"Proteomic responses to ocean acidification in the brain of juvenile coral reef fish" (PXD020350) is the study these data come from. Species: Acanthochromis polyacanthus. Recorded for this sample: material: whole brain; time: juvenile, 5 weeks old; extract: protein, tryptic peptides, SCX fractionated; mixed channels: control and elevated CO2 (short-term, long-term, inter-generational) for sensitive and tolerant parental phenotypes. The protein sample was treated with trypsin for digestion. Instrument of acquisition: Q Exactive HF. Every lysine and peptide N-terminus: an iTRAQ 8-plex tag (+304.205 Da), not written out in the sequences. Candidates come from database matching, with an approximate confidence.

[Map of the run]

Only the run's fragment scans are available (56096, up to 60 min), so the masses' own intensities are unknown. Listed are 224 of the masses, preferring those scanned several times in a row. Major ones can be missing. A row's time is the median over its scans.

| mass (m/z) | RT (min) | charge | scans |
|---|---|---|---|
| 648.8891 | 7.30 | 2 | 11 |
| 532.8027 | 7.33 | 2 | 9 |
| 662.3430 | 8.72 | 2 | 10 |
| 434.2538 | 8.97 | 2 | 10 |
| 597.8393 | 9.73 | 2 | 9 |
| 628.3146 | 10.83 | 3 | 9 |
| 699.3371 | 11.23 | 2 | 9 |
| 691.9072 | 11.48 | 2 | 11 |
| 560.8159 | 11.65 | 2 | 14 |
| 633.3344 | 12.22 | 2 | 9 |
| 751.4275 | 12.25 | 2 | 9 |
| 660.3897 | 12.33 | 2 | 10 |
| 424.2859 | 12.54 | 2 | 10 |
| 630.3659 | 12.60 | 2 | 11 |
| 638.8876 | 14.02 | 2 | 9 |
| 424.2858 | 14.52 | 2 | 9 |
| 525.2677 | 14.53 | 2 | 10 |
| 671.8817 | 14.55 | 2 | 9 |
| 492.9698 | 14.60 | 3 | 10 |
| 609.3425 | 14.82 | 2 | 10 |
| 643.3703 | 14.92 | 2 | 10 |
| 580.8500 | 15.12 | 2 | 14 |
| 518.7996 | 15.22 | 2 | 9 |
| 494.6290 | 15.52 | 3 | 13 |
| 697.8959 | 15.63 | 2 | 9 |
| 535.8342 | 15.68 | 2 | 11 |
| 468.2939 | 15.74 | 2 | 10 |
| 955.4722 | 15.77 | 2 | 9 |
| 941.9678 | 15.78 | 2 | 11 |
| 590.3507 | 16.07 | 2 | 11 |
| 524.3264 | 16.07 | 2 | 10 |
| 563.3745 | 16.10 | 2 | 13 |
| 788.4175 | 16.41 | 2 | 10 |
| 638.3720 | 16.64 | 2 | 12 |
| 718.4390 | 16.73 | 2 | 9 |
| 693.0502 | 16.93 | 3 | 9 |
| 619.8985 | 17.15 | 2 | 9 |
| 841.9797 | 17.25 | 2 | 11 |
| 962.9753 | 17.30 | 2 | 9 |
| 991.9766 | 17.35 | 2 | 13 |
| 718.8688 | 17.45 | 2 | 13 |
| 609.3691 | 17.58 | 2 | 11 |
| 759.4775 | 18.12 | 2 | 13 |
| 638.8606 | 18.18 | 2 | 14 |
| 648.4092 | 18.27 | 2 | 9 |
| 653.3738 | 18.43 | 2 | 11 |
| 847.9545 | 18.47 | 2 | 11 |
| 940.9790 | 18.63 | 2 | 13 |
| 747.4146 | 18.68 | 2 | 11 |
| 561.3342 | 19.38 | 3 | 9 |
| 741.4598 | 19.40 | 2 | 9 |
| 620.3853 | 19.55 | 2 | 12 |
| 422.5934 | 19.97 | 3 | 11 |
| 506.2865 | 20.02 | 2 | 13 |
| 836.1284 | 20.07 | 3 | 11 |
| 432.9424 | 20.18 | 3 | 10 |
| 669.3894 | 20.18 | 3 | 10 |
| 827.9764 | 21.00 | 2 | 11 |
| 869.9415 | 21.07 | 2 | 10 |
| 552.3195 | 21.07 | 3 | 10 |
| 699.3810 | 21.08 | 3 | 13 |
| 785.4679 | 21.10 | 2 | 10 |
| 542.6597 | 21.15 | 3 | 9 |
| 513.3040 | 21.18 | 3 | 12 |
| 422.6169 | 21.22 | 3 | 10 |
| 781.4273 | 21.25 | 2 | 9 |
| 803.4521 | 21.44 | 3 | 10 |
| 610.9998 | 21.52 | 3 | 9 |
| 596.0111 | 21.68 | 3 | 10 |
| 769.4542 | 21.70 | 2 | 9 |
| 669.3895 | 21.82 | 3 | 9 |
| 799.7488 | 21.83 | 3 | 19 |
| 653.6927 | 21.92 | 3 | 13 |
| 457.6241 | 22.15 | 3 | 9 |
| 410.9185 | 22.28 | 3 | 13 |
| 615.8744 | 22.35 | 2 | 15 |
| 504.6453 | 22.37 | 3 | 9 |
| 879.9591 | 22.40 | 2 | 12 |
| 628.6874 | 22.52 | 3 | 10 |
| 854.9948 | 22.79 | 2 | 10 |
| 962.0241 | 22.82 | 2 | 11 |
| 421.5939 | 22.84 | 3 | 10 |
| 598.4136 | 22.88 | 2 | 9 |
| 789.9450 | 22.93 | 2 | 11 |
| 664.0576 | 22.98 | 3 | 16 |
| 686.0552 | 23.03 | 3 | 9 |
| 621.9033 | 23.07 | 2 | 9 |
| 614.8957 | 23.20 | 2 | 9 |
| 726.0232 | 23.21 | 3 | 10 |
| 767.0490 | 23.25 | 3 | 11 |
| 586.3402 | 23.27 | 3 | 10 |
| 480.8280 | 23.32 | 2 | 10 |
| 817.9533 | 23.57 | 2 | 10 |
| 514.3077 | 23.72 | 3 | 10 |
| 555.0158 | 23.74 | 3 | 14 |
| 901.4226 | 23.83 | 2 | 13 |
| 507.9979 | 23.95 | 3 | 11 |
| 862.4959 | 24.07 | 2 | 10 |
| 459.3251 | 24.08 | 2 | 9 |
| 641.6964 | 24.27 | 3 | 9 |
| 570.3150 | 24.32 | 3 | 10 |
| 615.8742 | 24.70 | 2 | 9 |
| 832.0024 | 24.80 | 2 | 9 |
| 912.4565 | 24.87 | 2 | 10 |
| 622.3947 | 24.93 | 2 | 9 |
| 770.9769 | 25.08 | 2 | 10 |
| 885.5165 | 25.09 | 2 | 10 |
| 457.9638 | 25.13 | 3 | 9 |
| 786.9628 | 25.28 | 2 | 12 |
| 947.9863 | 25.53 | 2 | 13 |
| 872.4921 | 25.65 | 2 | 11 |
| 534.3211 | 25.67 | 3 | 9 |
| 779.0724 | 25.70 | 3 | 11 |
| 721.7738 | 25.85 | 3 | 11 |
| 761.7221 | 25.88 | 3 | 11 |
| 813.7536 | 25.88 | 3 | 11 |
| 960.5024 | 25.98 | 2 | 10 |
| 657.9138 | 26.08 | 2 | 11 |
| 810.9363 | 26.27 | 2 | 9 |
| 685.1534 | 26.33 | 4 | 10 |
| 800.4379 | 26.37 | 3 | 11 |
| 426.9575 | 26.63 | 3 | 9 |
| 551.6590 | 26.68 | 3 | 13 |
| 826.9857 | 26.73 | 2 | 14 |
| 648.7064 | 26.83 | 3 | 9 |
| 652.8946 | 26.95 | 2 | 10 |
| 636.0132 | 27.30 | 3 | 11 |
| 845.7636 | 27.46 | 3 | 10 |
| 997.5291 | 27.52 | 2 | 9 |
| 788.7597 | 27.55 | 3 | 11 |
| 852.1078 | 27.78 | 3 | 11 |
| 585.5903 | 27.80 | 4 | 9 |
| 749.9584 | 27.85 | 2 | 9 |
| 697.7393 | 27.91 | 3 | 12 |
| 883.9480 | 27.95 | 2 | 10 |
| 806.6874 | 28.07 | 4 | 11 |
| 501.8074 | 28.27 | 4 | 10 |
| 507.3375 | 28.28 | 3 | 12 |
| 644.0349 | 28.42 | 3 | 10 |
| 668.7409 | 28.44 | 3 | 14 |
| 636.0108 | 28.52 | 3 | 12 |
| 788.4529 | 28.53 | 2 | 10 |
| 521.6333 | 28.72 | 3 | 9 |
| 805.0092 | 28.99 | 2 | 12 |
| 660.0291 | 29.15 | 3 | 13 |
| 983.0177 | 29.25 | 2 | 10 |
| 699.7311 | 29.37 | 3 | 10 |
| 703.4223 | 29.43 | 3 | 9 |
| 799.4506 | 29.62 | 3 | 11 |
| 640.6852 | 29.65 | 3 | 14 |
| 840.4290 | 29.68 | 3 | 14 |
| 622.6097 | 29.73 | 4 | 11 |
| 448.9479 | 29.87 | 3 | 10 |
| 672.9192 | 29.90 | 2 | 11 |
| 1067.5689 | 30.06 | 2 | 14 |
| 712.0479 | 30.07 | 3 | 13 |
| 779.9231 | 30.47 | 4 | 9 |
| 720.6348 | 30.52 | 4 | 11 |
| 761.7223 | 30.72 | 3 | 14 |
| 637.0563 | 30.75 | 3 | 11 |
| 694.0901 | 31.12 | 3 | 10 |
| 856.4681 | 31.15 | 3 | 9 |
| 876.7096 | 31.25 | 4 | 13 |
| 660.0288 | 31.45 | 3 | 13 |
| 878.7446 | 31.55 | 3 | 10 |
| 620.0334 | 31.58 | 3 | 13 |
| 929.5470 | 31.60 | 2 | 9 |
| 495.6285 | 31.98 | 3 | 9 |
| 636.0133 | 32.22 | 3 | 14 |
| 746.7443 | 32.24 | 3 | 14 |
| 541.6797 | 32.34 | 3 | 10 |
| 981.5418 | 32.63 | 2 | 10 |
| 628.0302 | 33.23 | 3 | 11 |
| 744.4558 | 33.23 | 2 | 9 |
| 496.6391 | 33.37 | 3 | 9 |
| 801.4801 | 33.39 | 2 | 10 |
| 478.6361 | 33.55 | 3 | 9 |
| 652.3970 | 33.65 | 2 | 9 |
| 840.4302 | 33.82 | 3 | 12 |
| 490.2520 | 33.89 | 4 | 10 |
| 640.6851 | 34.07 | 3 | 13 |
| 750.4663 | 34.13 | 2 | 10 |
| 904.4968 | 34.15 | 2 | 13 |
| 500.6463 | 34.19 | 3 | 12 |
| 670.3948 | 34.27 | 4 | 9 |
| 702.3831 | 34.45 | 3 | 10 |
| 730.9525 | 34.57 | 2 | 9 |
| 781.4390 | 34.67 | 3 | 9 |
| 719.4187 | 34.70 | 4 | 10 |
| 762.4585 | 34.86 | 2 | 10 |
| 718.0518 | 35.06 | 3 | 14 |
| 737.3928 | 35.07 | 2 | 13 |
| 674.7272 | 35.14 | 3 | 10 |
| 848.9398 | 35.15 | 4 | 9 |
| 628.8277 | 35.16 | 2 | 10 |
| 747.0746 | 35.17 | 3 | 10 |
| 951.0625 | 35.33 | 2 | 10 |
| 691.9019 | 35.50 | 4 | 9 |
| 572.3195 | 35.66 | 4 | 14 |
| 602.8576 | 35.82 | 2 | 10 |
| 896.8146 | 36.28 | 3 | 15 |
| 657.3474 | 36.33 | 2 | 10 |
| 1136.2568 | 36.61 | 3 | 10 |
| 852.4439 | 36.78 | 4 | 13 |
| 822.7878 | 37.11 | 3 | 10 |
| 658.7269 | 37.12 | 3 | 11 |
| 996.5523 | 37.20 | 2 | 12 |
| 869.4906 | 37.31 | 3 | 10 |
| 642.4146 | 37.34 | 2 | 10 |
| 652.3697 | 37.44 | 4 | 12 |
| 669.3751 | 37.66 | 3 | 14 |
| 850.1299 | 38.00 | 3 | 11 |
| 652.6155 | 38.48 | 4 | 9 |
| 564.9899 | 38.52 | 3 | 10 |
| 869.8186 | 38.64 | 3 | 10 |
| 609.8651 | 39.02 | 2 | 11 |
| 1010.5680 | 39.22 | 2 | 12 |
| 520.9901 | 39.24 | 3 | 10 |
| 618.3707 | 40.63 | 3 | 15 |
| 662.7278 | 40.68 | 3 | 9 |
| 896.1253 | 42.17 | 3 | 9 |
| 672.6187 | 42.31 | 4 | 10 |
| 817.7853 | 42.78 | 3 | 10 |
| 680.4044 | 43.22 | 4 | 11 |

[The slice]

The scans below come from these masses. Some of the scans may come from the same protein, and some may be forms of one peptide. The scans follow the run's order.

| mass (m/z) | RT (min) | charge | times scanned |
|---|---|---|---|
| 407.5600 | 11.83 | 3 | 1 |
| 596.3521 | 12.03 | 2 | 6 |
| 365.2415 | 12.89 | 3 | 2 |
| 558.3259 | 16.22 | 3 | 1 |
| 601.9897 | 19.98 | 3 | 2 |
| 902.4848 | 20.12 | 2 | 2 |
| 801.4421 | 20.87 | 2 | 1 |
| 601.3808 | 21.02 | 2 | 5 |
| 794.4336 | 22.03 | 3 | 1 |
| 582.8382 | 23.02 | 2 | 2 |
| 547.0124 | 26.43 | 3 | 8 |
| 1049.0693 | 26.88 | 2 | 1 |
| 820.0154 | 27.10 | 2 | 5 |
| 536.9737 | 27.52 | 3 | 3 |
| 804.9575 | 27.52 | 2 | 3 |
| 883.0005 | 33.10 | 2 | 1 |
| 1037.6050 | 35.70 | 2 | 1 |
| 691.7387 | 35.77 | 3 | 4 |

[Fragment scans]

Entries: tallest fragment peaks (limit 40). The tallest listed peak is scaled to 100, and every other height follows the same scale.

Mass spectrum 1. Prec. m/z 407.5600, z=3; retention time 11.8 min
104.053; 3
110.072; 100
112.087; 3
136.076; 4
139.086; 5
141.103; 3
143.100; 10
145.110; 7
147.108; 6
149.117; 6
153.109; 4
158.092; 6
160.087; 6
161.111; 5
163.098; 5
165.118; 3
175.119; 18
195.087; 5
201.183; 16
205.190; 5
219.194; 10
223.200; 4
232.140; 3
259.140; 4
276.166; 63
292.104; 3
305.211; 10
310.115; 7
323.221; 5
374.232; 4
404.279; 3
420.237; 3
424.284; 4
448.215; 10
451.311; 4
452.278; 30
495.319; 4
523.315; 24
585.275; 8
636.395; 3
Ions assigned: 175.119 -> y1 +R, 276.166 -> y2 +T, 448.215 -> y4 +GD, 585.275 -> y5 +H, 452.278 -> b1 +F, 523.315 -> b2 +A, 636.395 -> b3 +I, 158.092 -> y1-NH3, 259.140 -> y2-NH3, 424.284 -> a1, 495.319 -> a2, 195.087 -> int. HG, 310.115 -> int. HGD, 110.072 -> H immonium, 112.087 -> R-NH3 immonium, 305.211 -> cleaved tag
Proposed peptide: FAIHGDTR 0.99
From: Tubulin polymerization promoting protein (A0A3Q1HL44)

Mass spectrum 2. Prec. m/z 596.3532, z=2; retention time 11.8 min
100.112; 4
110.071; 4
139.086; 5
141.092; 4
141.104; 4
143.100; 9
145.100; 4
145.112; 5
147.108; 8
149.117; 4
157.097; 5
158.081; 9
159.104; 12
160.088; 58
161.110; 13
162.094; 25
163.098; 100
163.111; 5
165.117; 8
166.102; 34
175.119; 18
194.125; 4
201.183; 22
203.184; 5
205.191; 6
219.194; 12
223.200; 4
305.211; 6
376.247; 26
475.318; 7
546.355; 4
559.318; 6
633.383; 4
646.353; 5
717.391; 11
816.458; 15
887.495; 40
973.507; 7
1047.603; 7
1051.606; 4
Ions assigned: 175.119 -> y1 +R, 559.318 -> y5, 646.353 -> y6 +S, 717.391 -> y7 +A, 816.458 -> y8 +V, 376.247 -> b1 +A, 475.318 -> b2 +V, 546.355 -> b3 +A, 633.383 -> b4 +S, 305.211 -> cleaved tag
Proposed peptide: AVASPTVSR 0.99
From: Tubulin polymerization promoting protein (A0A3Q1HL44)

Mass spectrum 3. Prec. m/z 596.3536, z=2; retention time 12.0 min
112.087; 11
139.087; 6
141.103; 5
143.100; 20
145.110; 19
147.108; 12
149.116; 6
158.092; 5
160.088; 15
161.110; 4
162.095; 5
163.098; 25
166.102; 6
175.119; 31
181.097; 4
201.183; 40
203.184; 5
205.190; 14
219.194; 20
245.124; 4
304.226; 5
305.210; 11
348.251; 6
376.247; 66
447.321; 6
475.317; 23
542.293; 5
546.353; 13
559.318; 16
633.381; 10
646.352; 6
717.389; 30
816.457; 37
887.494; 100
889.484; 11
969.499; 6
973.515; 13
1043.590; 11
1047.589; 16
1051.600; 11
Same precursor as scan 2 and at about the same time. Recurring here: scan 2's b2, b3, b4, y1, y5, y6, y7 and y8.
Ions assigned: 175.119 -> y1 +R, 559.318 -> y5, 646.352 -> y6 +S, 717.389 -> y7 +A, 816.457 -> y8 +V, 376.247 -> b1 +A, 475.317 -> b2 +V, 546.353 -> b3 +A, 633.381 -> b4 +S, 158.092 -> y1-NH3, 245.124 -> y2-NH3, 542.293 -> y5-NH3, 348.251 -> a1, 447.321 -> a2, 112.087 -> R-NH3 immonium, 305.210 -> cleaved tag
Proposed peptide: AVASPTVSR 0.99
From: Tubulin polymerization promoting protein (A0A3Q1HL44)

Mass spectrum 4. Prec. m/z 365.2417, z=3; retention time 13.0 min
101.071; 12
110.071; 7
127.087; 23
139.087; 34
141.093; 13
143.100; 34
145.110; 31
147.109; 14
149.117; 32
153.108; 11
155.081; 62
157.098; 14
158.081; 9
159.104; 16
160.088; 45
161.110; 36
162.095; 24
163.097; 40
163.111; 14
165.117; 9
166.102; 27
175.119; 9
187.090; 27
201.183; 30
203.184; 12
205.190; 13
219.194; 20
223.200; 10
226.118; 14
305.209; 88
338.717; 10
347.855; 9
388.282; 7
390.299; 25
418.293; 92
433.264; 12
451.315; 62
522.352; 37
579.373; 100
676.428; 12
Ions assigned: no ion series assigned
Proposed peptide: unknown

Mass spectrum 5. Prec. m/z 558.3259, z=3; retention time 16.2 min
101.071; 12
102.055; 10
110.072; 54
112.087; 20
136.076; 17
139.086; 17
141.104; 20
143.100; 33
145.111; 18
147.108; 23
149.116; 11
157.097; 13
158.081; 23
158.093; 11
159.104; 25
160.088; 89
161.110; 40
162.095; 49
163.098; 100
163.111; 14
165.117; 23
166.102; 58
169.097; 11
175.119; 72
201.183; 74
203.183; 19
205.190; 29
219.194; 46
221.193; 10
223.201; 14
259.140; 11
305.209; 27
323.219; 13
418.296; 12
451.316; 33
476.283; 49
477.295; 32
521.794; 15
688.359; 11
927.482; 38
Ions assigned: 175.119 -> y1 +R, 476.283 -> y4 +SLT, 688.359 -> y6 +PD, 927.482 -> y9 +PAA, 477.295 -> b2 +TA, 158.093 -> y1-NH3, 259.140 -> y2-NH3, 112.087 -> R-NH3 immonium, 305.209 -> cleaved tag
Proposed peptide: TAIRPAAPDSLTR 0.90
From: Actin interacting protein 3-like C-terminal domain-containing protein (A0A3Q1EZX3)

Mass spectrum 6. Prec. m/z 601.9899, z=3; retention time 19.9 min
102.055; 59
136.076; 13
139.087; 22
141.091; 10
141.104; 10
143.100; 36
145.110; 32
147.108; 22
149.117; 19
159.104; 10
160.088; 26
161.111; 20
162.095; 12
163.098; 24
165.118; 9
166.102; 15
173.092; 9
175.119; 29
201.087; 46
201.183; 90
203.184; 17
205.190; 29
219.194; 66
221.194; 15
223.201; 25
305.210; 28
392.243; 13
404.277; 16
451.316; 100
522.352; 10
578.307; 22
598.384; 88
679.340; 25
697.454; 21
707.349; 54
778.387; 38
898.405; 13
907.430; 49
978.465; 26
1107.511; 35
Ions assigned: 451.316 -> y1 +K, 598.384 -> y2 +F, 697.454 -> y3 +V, 392.243 -> b1 +S, 578.307 -> b3 +GE, 707.349 -> b4 +E, 778.387 -> b5 +A, 907.430 -> b6 +E, 978.465 -> b7 +A, 1107.511 -> b8 +E, 102.055 -> E immonium, 305.210 -> cleaved tag
Proposed peptide: SGEEAEAEVFK 0.99
From: Tubulin polymerization promoting protein (A0A3Q1HL44)

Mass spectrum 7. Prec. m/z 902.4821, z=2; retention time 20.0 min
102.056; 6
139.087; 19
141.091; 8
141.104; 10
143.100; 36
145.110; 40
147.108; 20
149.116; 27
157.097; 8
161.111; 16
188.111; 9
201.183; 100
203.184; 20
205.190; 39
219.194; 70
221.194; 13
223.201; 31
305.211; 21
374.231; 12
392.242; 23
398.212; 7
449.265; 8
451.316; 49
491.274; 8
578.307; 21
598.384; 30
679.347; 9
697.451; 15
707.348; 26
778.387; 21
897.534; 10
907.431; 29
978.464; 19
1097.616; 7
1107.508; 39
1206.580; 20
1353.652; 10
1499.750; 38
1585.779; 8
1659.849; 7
The same neutral mass as scan 6, at another charge and at about the same time. Recurring here: that scan's b4, b5, b6, b7, b8, y1, y2 and y3.
Ions assigned: 451.316 -> y1 +K, 598.384 -> y2 +F, 697.451 -> y3 +V, 897.534 -> y5 +AE, 1097.616 -> y7 +AE, 392.242 -> b1 +S, 449.265 -> b2 +G, 578.307 -> b3 +E, 707.348 -> b4 +E, 778.387 -> b5 +A, 907.431 -> b6 +E, 978.464 -> b7 +A, 1107.508 -> b8 +E, 1206.580 -> b9 +V, 1353.652 -> b10 +F, 102.056 -> E immonium, 305.211 -> cleaved tag
Proposed peptide: SGEEAEAEVFK 0.99
From: Tubulin polymerization promoting protein (A0A3Q1HL44)

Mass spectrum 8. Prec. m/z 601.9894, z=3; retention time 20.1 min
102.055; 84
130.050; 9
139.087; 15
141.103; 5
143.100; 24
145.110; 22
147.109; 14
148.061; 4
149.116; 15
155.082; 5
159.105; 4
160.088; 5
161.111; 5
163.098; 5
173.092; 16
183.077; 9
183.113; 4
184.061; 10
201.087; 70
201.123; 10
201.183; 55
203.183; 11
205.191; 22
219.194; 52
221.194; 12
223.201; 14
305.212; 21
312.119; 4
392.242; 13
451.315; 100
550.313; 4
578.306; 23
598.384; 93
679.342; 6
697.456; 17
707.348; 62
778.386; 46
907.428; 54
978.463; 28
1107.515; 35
Same precursor as scan 6 and at about the same time. The peaks in common include scan 6's b4, b5, b6, b7, b8, y1, y2 and y3.
Ions assigned: 451.315 -> y1 +K, 598.384 -> y2 +F, 697.456 -> y3 +V, 392.242 -> b1 +S, 578.306 -> b3 +GE, 707.348 -> b4 +E, 778.386 -> b5 +A, 907.428 -> b6 +E, 978.463 -> b7 +A, 1107.515 -> b8 +E, 550.313 -> a3, 173.092 -> int. EA-CO, 183.077 -> int. EA-H2O, 201.087 -> int. EA, 102.055 -> E immonium, 305.212 -> cleaved tag
Proposed peptide: SGEEAEAEVFK 0.99
From: Tubulin polymerization promoting protein (A0A3Q1HL44)

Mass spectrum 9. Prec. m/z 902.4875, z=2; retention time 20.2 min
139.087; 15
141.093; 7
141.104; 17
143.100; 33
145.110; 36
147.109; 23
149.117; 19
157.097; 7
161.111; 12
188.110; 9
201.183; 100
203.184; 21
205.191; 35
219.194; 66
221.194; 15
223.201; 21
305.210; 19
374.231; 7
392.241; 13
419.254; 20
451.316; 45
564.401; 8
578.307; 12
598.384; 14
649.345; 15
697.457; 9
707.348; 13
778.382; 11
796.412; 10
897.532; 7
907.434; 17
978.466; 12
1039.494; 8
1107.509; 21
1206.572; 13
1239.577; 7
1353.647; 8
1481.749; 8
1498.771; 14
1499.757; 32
Same precursor as scan 7 and at about the same time. Recurring here: scan 7's b7, b8, b9, b10, y1, y2, y3 and y5.
Ions assigned: 451.316 -> y1 +K, 598.384 -> y2 +F, 697.457 -> y3 +V, 897.532 -> y5 +AE, 392.241 -> b1 +S, 578.307 -> b3 +GE, 707.348 -> b4 +E, 778.382 -> b5 +A, 907.434 -> b6 +E, 978.466 -> b7 +A, 1107.509 -> b8 +E, 1206.572 -> b9 +V, 1353.647 -> b10 +F, 305.210 -> cleaved tag
Proposed peptide: SGEEAEAEVFK 0.90
From: Tubulin polymerization promoting protein (A0A3Q1HL44)

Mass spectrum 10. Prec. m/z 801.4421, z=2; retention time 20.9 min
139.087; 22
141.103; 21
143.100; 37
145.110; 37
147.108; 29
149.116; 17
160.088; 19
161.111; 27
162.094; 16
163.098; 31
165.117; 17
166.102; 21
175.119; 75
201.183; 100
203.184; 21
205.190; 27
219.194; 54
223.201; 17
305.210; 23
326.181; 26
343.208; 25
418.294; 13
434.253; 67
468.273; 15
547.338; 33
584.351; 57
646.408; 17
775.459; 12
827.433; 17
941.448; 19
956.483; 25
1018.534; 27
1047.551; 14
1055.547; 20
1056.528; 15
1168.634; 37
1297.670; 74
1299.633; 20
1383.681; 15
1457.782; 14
Ions assigned: 175.119 -> y1 +R, 343.208 -> y3 +PA, 584.351 -> y5 +IQ, 827.433 -> y7 +QD, 956.483 -> y8 +E, 1055.547 -> y9 +V, 1168.634 -> y10 +L, 434.253 -> b1 +E, 547.338 -> b2 +L, 646.408 -> b3 +V, 1018.534 -> b6 +EQD, 326.181 -> y3-NH3, 305.210 -> cleaved tag
Proposed peptide: ELVEQDIQPAR 0.99
From: Neuroligin 3a (A0A3Q1G6T7)

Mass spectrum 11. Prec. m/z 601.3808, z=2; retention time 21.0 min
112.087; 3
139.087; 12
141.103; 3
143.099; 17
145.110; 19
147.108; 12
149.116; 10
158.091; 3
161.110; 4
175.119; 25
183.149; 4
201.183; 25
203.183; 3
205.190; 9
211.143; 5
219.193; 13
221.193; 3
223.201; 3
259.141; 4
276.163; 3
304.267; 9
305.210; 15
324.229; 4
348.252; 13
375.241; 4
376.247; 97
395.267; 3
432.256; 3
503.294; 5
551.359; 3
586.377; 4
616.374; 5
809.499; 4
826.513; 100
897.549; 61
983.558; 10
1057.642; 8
Ions assigned: 175.119 -> y1 +R, 276.163 -> y2 +T, 375.241 -> y3 +V, 432.256 -> y4 +G, 503.294 -> y5 +A, 616.374 -> y6 +I, 826.513 -> y8 +PI, 376.247 -> b1 +A, 586.377 -> b3 +PI, 158.091 -> y1-NH3, 259.141 -> y2-NH3, 809.499 -> y8-NH3, 348.252 -> a1, 183.149 -> int. PI-CO, 211.143 -> int. PI, 324.229 -> int. PII, 395.267 -> int. PIIA, 112.087 -> R-NH3 immonium, 305.210 -> cleaved tag
Proposed peptide: APIIAGVTR 0.99
From: Tubulin polymerization promoting protein (A0A3Q1HL44)

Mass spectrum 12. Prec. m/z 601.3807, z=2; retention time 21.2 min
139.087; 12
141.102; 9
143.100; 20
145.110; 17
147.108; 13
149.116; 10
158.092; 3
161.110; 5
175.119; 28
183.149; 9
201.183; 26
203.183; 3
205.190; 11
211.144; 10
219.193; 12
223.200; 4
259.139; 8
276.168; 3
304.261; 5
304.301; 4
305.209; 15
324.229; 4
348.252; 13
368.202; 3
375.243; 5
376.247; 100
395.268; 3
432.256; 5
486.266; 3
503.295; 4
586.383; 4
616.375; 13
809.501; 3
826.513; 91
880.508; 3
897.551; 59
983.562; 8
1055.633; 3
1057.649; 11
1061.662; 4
The same precursor as scan 11 and at about the same time. The peaks in common include that scan's b1, b3, y1, y2, y4, y5, y6 and y8.
Ions assigned: 175.119 -> y1 +R, 276.168 -> y2 +T, 432.256 -> y4 +GV, 503.295 -> y5 +A, 616.375 -> y6 +I, 826.513 -> y8 +PI, 376.247 -> b1 +A, 586.383 -> b3 +PI, 158.092 -> y1-NH3, 259.139 -> y2-NH3, 486.266 -> y5-NH3, 809.501 -> y8-NH3, 348.252 -> a1, 183.149 -> int. PI-CO, 211.144 -> int. PI, 324.229 -> int. PII, 395.268 -> int. PIIA
Proposed peptide: APIIAGVTR 0.99
From: Tubulin polymerization promoting protein (A0A3Q1HL44)

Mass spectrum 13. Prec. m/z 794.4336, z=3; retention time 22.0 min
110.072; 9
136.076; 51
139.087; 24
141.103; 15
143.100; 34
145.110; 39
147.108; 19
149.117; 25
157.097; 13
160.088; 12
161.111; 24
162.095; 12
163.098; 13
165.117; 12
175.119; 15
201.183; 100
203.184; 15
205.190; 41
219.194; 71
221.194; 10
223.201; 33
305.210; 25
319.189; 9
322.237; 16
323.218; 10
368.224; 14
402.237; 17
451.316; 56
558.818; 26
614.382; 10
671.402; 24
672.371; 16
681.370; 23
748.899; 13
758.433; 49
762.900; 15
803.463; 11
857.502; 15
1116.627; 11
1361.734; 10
Ions assigned: 451.316 -> y1 +K, 614.382 -> y2 +Y, 671.402 -> y3 +G, 758.433 -> y4 +S, 857.502 -> y5 +V, 803.463 -> b5, 402.237 -> b5(2+), 1116.627 -> b8 +VVD, 558.818 -> b8(2+), 1361.734 -> b11 +TSG, 681.370 -> b11(2+), 762.900 -> b12(2+) +Y, 672.371 -> b11-H2O(2+), 136.076 -> Y immonium, 305.210 -> cleaved tag
Proposed peptide: AGRVDVVDTSGYVSGYK 0.99
From: Tubulin polymerization promoting protein (A0A3Q1HL44)

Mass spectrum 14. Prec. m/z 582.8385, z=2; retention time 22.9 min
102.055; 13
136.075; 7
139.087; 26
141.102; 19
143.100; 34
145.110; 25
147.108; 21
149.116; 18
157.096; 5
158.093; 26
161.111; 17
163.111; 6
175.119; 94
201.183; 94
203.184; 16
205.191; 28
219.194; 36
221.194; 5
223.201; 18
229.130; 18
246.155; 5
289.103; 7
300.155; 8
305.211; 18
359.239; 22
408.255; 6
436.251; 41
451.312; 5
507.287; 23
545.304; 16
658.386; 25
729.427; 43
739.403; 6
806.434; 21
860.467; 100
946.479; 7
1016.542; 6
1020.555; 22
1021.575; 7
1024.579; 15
Ions assigned: 175.119 -> y1 +R, 246.155 -> y2 +A, 359.239 -> y3 +L, 545.304 -> y5 +GE, 658.386 -> y6 +L, 729.427 -> y7 +A, 436.251 -> b1 +M, 507.287 -> b2 +A, 806.434 -> b5 +LGE, 158.093 -> y1-NH3, 229.130 -> y2-NH3, 408.255 -> a1, 300.155 -> int. LGE, 102.055 -> E immonium, 305.211 -> cleaved tag
Proposed peptide: MALGELAR 0.99
From: Tubulin polymerization promoting protein (A0A3Q1HL44)

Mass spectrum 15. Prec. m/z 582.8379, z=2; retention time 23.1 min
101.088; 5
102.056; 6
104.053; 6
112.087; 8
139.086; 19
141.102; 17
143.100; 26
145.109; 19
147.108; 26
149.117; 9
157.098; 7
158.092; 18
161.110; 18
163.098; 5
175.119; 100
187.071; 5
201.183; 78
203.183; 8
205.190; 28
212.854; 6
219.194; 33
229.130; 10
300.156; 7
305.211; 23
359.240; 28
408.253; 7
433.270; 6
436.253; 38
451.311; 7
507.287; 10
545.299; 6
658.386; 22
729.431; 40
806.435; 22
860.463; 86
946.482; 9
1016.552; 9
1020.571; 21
The same precursor as scan 14 and at about the same time. Shared peaks include scan 14's b1, b2, b5, y1, y3, y5, y6 and y7.
Ions assigned: 175.119 -> y1 +R, 359.240 -> y3 +LA, 545.299 -> y5 +GE, 658.386 -> y6 +L, 729.431 -> y7 +A, 436.253 -> b1 +M, 507.287 -> b2 +A, 806.435 -> b5 +LGE, 158.092 -> y1-NH3, 229.130 -> y2-NH3, 408.253 -> a1, 300.156 -> int. LGE, 102.056 -> E immonium, 104.053 -> M immonium, 112.087 -> R-NH3 immonium, 305.211 -> cleaved tag
Proposed peptide: MALGELAR 0.98
From: Tubulin polymerization promoting protein (A0A3Q1HL44)

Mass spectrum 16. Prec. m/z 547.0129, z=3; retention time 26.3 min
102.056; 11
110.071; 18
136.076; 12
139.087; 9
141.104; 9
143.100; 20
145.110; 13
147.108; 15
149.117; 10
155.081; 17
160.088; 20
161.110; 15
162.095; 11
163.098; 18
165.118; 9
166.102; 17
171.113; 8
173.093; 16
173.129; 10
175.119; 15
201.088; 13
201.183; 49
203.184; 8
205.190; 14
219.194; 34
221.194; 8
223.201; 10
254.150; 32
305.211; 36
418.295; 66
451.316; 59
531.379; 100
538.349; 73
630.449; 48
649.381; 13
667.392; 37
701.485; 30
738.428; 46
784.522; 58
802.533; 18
Ions assigned: 451.316 -> y1 +K, 738.428 -> y4 +TAD, 418.295 -> b1 +L, 531.379 -> b2 +L, 701.485 -> b4 +IG, 305.211 -> cleaved tag
Proposed peptide: LLIGLSTADK 0.95
From: Bridge-like lipid transfer protein family member 2 (A0A3Q1ED73)

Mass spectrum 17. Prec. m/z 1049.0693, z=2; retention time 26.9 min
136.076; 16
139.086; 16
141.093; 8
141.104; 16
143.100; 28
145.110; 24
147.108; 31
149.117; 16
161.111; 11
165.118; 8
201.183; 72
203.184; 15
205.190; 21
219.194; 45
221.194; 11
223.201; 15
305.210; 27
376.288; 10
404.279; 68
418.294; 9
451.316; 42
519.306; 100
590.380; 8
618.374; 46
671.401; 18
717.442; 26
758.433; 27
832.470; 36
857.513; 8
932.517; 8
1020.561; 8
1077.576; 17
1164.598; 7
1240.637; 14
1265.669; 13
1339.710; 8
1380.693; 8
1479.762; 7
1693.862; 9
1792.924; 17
Compared with scan 13, the neutral mass is about 284.15 Da lighter. Recurring here: scan 13's y1, y3, y4 and y5. Shifted by that mass: scan 13's b5 to 519.306 (b2 here), b8 to 832.470 (b5 here), b11 to 1077.576 (b8 here).
Ions assigned: 451.316 -> y1 +K, 671.401 -> y3 +GY, 758.433 -> y4 +S, 857.513 -> y5 +V, 1265.669 -> y9, 1380.693 -> y10 +D, 1479.762 -> y11 +V, 1693.862 -> y13 +DV, 404.279 -> b1 +V, 519.306 -> b2 +D, 618.374 -> b3 +V, 717.442 -> b4 +V, 832.470 -> b5 +D, 1020.561 -> b7 +TS, 1077.576 -> b8 +G, 1240.637 -> b9 +Y, 1339.710 -> b10 +V, 376.288 -> a1, 590.380 -> a3, 136.076 -> Y immonium, 305.210 -> cleaved tag
Proposed peptide: VDVVDTSGYVSGYK 0.99
From: Tubulin polymerization promoting protein (A0A3Q1HL44)

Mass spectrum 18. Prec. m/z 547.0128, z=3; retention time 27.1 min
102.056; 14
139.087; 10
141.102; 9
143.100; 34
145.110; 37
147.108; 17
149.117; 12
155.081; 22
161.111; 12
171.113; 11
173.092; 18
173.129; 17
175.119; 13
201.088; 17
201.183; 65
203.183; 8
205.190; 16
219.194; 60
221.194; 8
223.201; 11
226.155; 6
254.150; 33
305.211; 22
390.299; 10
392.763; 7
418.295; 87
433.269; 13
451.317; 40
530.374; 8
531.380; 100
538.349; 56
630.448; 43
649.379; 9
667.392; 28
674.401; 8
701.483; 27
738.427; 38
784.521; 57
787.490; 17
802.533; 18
Same precursor as scan 16. The peaks in common include scan 16's b1, b2, b4, y1 and y4.
Ions assigned: 451.317 -> y1 +K, 738.427 -> y4 +TAD, 418.295 -> b1 +L, 531.380 -> b2 +L, 701.483 -> b4 +IG, 390.299 -> a1, 305.211 -> cleaved tag
Proposed peptide: LLIGLSTADK 0.95 / LLIGLSATDK 0.05
From: Bridge-like lipid transfer protein family member 2 (A0A3Q1ED73)

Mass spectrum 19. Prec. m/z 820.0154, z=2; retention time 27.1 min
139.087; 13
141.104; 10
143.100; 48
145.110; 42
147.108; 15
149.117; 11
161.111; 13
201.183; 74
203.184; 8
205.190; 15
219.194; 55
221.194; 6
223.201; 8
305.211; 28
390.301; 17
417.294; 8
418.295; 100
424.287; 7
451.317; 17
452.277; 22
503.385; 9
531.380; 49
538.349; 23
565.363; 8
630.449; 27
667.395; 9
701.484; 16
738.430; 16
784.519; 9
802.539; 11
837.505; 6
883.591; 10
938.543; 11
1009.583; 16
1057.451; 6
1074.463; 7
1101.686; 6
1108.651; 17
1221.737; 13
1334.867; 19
Same neutral mass as scan 18, in a different charge state and at about the same time. Recurring here: that scan's b1, b2, b4, y1 and y4.
Ions assigned: 451.317 -> y1 +K, 738.430 -> y4 +TAD, 938.543 -> y6 +LS, 1108.651 -> y8 +IG, 1221.737 -> y9 +L, 418.295 -> b1 +L, 531.380 -> b2 +L, 701.484 -> b4 +IG, 883.591 -> b6-H2O, 390.301 -> a1, 503.385 -> a2, 305.211 -> cleaved tag
Proposed peptide: LLIGLSTADK 0.98
From: Bridge-like lipid transfer protein family member 2 (A0A3Q1ED73)

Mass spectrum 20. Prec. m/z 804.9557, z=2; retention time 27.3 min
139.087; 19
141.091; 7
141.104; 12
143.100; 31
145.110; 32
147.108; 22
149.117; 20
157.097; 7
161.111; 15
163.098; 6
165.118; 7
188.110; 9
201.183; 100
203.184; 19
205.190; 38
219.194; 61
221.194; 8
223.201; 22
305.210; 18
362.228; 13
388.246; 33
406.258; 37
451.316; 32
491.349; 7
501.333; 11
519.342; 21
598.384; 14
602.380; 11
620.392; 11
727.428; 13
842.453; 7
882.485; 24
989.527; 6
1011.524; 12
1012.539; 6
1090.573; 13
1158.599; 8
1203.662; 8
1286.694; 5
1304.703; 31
Ions assigned: 451.316 -> y1 +K, 598.384 -> y2 +F, 727.428 -> y3 +E, 842.453 -> y4 +D, 989.527 -> y5 +F, 1090.573 -> y6 +T, 1203.662 -> y7 +I, 406.258 -> b1 +T, 519.342 -> b2 +I, 620.392 -> b3 +T, 882.485 -> b5 +FD, 1011.524 -> b6 +E, 1158.599 -> b7 +F, 501.333 -> b2-H2O, 602.380 -> b3-H2O, 491.349 -> a2, 305.210 -> cleaved tag
Proposed peptide: TITFDEFK 0.99
From: Tubulin polymerization promoting protein (A0A3Q1HL44)

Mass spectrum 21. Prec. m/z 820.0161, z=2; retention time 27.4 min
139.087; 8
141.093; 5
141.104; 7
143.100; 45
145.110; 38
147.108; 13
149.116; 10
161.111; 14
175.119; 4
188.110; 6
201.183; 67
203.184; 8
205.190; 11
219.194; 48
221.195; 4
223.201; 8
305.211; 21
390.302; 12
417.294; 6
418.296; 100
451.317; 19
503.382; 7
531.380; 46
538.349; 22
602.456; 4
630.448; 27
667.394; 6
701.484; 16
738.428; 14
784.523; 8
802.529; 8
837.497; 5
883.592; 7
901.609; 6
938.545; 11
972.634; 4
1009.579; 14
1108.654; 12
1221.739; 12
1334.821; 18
Same neutral mass as scan 16, at another charge. Shared peaks include scan 16's b1, b2, b4, y1 and y4.
Ions assigned: 451.317 -> y1 +K, 738.428 -> y4 +TAD, 938.545 -> y6 +LS, 1108.654 -> y8 +IG, 1221.739 -> y9 +L, 418.296 -> b1 +L, 531.380 -> b2 +L, 701.484 -> b4 +IG, 901.609 -> b6 +LS, 883.592 -> b6-H2O, 390.302 -> a1, 503.382 -> a2, 305.211 -> cleaved tag
Proposed peptide: LLIGLSTADK 0.90 / LLIGLSATDK 0.05
From: Bridge-like lipid transfer protein family member 2 (A0A3Q1ED73)

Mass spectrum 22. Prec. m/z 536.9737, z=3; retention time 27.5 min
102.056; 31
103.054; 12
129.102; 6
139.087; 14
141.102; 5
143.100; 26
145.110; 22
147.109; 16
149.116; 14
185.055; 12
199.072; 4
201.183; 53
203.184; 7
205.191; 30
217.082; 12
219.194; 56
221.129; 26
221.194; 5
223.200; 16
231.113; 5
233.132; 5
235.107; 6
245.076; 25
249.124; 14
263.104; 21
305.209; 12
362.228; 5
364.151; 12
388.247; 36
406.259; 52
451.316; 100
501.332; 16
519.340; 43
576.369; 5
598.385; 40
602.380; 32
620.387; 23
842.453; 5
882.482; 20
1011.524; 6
The same neutral mass as scan 20, in a different charge state and at about the same time. Recurring here: scan 20's b1, b2, b3, b5, b6, y1, y2 and y4.
Ions assigned: 451.316 -> y1 +K, 598.385 -> y2 +F, 842.453 -> y4 +DE, 406.259 -> b1 +T, 519.340 -> b2 +I, 620.387 -> b3 +T, 882.482 -> b5 +FD, 1011.524 -> b6 +E, 501.332 -> b2-H2O, 602.380 -> b3-H2O, 364.151 -> int. TFD, 102.056 -> E immonium, 305.209 -> cleaved tag
Proposed peptide: TITFDEFK 0.99
From: Tubulin polymerization promoting protein (A0A3Q1HL44)

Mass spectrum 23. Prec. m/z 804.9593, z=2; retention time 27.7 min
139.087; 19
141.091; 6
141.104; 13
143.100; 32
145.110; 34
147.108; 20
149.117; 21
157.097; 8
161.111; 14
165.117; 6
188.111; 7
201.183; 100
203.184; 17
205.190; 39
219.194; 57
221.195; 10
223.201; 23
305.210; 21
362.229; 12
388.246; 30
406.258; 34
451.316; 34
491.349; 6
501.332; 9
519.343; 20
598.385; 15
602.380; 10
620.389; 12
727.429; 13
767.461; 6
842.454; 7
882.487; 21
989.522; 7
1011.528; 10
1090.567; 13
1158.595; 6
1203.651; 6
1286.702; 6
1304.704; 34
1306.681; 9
The same neutral mass as scan 22, in a different charge state and at about the same time. Shared peaks include that scan's b1, b2, b3, b5, b6, y1, y2 and y4.
Ions assigned: 451.316 -> y1 +K, 598.385 -> y2 +F, 727.429 -> y3 +E, 842.454 -> y4 +D, 989.522 -> y5 +F, 1090.567 -> y6 +T, 1203.651 -> y7 +I, 406.258 -> b1 +T, 519.343 -> b2 +I, 620.389 -> b3 +T, 767.461 -> b4 +F, 882.487 -> b5 +D, 1011.528 -> b6 +E, 1158.595 -> b7 +F, 501.332 -> b2-H2O, 602.380 -> b3-H2O, 491.349 -> a2, 305.210 -> cleaved tag
Proposed peptide: TITFDEFK 0.99
From: Tubulin polymerization promoting protein (A0A3Q1HL44)

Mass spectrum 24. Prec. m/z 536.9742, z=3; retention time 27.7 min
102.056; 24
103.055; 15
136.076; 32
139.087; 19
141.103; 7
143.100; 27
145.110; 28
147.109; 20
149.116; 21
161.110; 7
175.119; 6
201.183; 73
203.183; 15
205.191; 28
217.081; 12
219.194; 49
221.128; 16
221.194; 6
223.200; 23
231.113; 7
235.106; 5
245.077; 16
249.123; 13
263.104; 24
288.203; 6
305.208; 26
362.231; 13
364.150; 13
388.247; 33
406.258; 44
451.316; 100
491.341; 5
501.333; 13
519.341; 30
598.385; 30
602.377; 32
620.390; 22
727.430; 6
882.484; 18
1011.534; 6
The same precursor as scan 22 and at about the same time. Shared peaks include that scan's b1, b2, b3, b5, b6, y1 and y2.
Ions assigned: 451.316 -> y1 +K, 598.385 -> y2 +F, 727.430 -> y3 +E, 406.258 -> b1 +T, 519.341 -> b2 +I, 620.390 -> b3 +T, 882.484 -> b5 +FD, 1011.534 -> b6 +E, 501.333 -> b2-H2O, 602.377 -> b3-H2O, 491.341 -> a2, 364.150 -> int. TFD, 102.056 -> E immonium
Proposed peptide: TITFDEFK 0.99
From: Tubulin polymerization promoting protein (A0A3Q1HL44)

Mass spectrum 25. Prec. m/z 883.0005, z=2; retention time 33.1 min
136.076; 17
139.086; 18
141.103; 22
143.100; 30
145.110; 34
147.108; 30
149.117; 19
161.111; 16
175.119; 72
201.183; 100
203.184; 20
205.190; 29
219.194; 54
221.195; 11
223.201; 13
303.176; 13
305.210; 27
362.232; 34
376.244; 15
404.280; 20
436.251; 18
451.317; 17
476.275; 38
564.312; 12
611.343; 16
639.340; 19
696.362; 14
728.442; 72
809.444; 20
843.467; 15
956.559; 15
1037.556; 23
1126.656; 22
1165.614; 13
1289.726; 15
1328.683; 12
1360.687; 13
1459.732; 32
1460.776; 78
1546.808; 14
Ions assigned: 175.119 -> y1 +R, 728.442 -> y6, 843.467 -> y7 +D, 956.559 -> y8 +L, 1126.656 -> y10 +GL, 1289.726 -> y11 +Y, 362.232 -> b1 +G, 476.275 -> b2 +N, 639.340 -> b3 +Y, 696.362 -> b4 +G, 809.444 -> b5 +L, 1037.556 -> b7 +LD, 1165.614 -> b8 +Q, 1460.776 -> b11-NH3, 611.343 -> a3, 136.076 -> Y immonium, 305.210 -> cleaved tag
Proposed peptide: GNYGLLDQIQALR 0.99
From: Neuroligin 3a (A0A3Q1G6T7)

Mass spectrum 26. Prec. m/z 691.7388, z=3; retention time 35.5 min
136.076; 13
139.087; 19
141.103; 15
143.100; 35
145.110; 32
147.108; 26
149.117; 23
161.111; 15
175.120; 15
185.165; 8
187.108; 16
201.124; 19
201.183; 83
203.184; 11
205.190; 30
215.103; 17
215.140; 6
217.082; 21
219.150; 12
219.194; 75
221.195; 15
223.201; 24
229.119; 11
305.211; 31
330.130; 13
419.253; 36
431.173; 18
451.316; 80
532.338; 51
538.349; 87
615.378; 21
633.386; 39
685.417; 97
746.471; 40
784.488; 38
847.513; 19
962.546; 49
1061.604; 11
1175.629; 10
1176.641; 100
Ions assigned: 451.316 -> y1 +K, 538.349 -> y2 +S, 685.417 -> y3 +F, 784.488 -> y4 +V, 419.253 -> b1 +N, 532.338 -> b2 +I, 633.386 -> b3 +T, 746.471 -> b4 +L, 847.513 -> b5 +T, 962.546 -> b6 +D, 1061.604 -> b7 +V, 1176.641 -> b8 +D, 615.378 -> b3-H2O, 187.108 -> int. DV-CO, 201.124 -> int. DI-CO, 215.103 -> int. DV, 215.140 -> int. IT, 217.082 -> int. TD, 229.119 -> int. DI, 330.130 -> int. DVD, 431.173 -> int. TDVD, 305.211 -> cleaved tag
Proposed peptide: NITLTDVDIVFSK 0.99
From: Tubulin polymerization promoting protein (A0A3Q1HL44)

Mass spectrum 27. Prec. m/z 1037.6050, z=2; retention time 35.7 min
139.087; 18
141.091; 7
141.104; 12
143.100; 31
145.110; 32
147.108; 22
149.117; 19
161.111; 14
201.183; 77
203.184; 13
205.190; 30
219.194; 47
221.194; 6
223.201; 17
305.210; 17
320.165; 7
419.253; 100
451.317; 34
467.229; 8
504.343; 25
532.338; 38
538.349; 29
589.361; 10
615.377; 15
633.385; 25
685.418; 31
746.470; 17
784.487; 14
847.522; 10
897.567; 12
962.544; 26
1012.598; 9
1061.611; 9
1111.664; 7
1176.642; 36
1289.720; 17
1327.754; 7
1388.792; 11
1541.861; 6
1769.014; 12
Ions assigned: 451.317 -> y1 +K, 538.349 -> y2 +S, 685.418 -> y3 +F, 784.487 -> y4 +V, 897.567 -> y5 +I, 1012.598 -> y6 +D, 1111.664 -> y7 +V, 1541.861 -> y11, 419.253 -> b1 +N, 532.338 -> b2 +I, 633.385 -> b3 +T, 746.470 -> b4 +L, 847.522 -> b5 +T, 962.544 -> b6 +D, 1061.611 -> b7 +V, 1176.642 -> b8 +D, 1289.720 -> b9 +I, 1388.792 -> b10 +V, 615.377 -> b3-H2O, 504.343 -> a2, 305.210 -> cleaved tag
Proposed peptide: NITLTDVDIVFSK isolated at M+1 0.99
From: Tubulin polymerization promoting protein (A0A3Q1HL44)

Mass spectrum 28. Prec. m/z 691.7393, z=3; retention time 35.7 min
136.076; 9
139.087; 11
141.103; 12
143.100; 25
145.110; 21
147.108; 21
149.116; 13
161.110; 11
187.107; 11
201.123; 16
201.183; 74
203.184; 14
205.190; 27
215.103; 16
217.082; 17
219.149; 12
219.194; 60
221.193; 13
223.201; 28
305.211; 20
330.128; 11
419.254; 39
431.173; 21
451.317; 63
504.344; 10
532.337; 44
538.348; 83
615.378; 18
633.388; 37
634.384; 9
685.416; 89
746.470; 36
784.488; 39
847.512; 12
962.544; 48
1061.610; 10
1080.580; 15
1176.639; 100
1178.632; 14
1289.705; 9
Same precursor as scan 26 and at about the same time. The peaks in common include that scan's b5, b6, b7, b8, y1, y2, y3 and y4.
Ions assigned: 451.317 -> y1 +K, 538.348 -> y2 +S, 685.416 -> y3 +F, 784.488 -> y4 +V, 419.254 -> b1 +N, 532.337 -> b2 +I, 633.388 -> b3 +T, 746.470 -> b4 +L, 847.512 -> b5 +T, 962.544 -> b6 +D, 1061.610 -> b7 +V, 1176.639 -> b8 +D, 615.378 -> b3-H2O, 504.344 -> a2, 187.107 -> int. DV-CO, 215.103 -> int. DV, 217.082 -> int. TD, 330.128 -> int. DVD, 431.173 -> int. TDVD, 305.211 -> cleaved tag
Proposed peptide: NITLTDVDIVFSK 0.99
From: Tubulin polymerization promoting protein (A0A3Q1HL44)

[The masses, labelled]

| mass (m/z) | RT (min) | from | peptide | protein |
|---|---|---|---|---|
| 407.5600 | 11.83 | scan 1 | FAIHGDTR | Tubulin polymerization promoting protein (A0A3Q1HL44) |
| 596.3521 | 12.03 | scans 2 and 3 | AVASPTVSR | Tubulin polymerization promoting protein (A0A3Q1HL44) |
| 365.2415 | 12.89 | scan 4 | unassigned | - |
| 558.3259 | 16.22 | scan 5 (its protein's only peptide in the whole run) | TAIRPAAPDSLTR | Actin interacting protein 3-like C-terminal domain-containing protein (A0A3Q1EZX3) (rests on one peptide) |
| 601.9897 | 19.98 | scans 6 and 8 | SGEEAEAEVFK | Tubulin polymerization promoting protein (A0A3Q1HL44) |
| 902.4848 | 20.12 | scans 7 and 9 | SGEEAEAEVFK | Tubulin polymerization promoting protein (A0A3Q1HL44) |
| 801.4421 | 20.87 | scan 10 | ELVEQDIQPAR | Neuroligin 3a (A0A3Q1G6T7) |
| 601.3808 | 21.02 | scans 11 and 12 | APIIAGVTR | Tubulin polymerization promoting protein (A0A3Q1HL44) |
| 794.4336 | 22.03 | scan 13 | AGRVDVVDTSGYVSGYK | Tubulin polymerization promoting protein (A0A3Q1HL44) |
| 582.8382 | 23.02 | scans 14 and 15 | MALGELAR | Tubulin polymerization promoting protein (A0A3Q1HL44) |
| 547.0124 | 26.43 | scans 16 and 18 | LLIGLSTADK | Bridge-like lipid transfer protein family member 2 (A0A3Q1ED73) |
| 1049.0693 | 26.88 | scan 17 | VDVVDTSGYVSGYK | Tubulin polymerization promoting protein (A0A3Q1HL44) |
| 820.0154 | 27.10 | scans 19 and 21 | LLIGLSTADK | Bridge-like lipid transfer protein family member 2 (A0A3Q1ED73) |
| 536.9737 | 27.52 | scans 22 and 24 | TITFDEFK | Tubulin polymerization promoting protein (A0A3Q1HL44) |
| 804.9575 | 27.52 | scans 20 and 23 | TITFDEFK | Tubulin polymerization promoting protein (A0A3Q1HL44) |
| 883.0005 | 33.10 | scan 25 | GNYGLLDQIQALR | Neuroligin 3a (A0A3Q1G6T7) |
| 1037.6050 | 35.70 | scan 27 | NITLTDVDIVFSK isolated at M+1 | Tubulin polymerization promoting protein (A0A3Q1HL44) |
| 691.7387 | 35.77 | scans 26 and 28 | NITLTDVDIVFSK | Tubulin polymerization promoting protein (A0A3Q1HL44) |

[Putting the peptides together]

- Scans 1, 2, 3, 6, 7, 8, 9, 11, 12, 13, 14, 15, 17, 20, 22, 23, 24, 26, 27 and 28: 9 peptides of Tubulin polymerization promoting protein (A0A3Q1HL44). These scans cover residues 100-107, 132-144, 152-167, 174-184, 190-207 and 232-248 of its 266 residues.
- Scans 10 and 25: 2 peptides of Neuroligin 3a (A0A3Q1G6T7). These scans cover residues 259-271 and 364-374 of its 857 residues.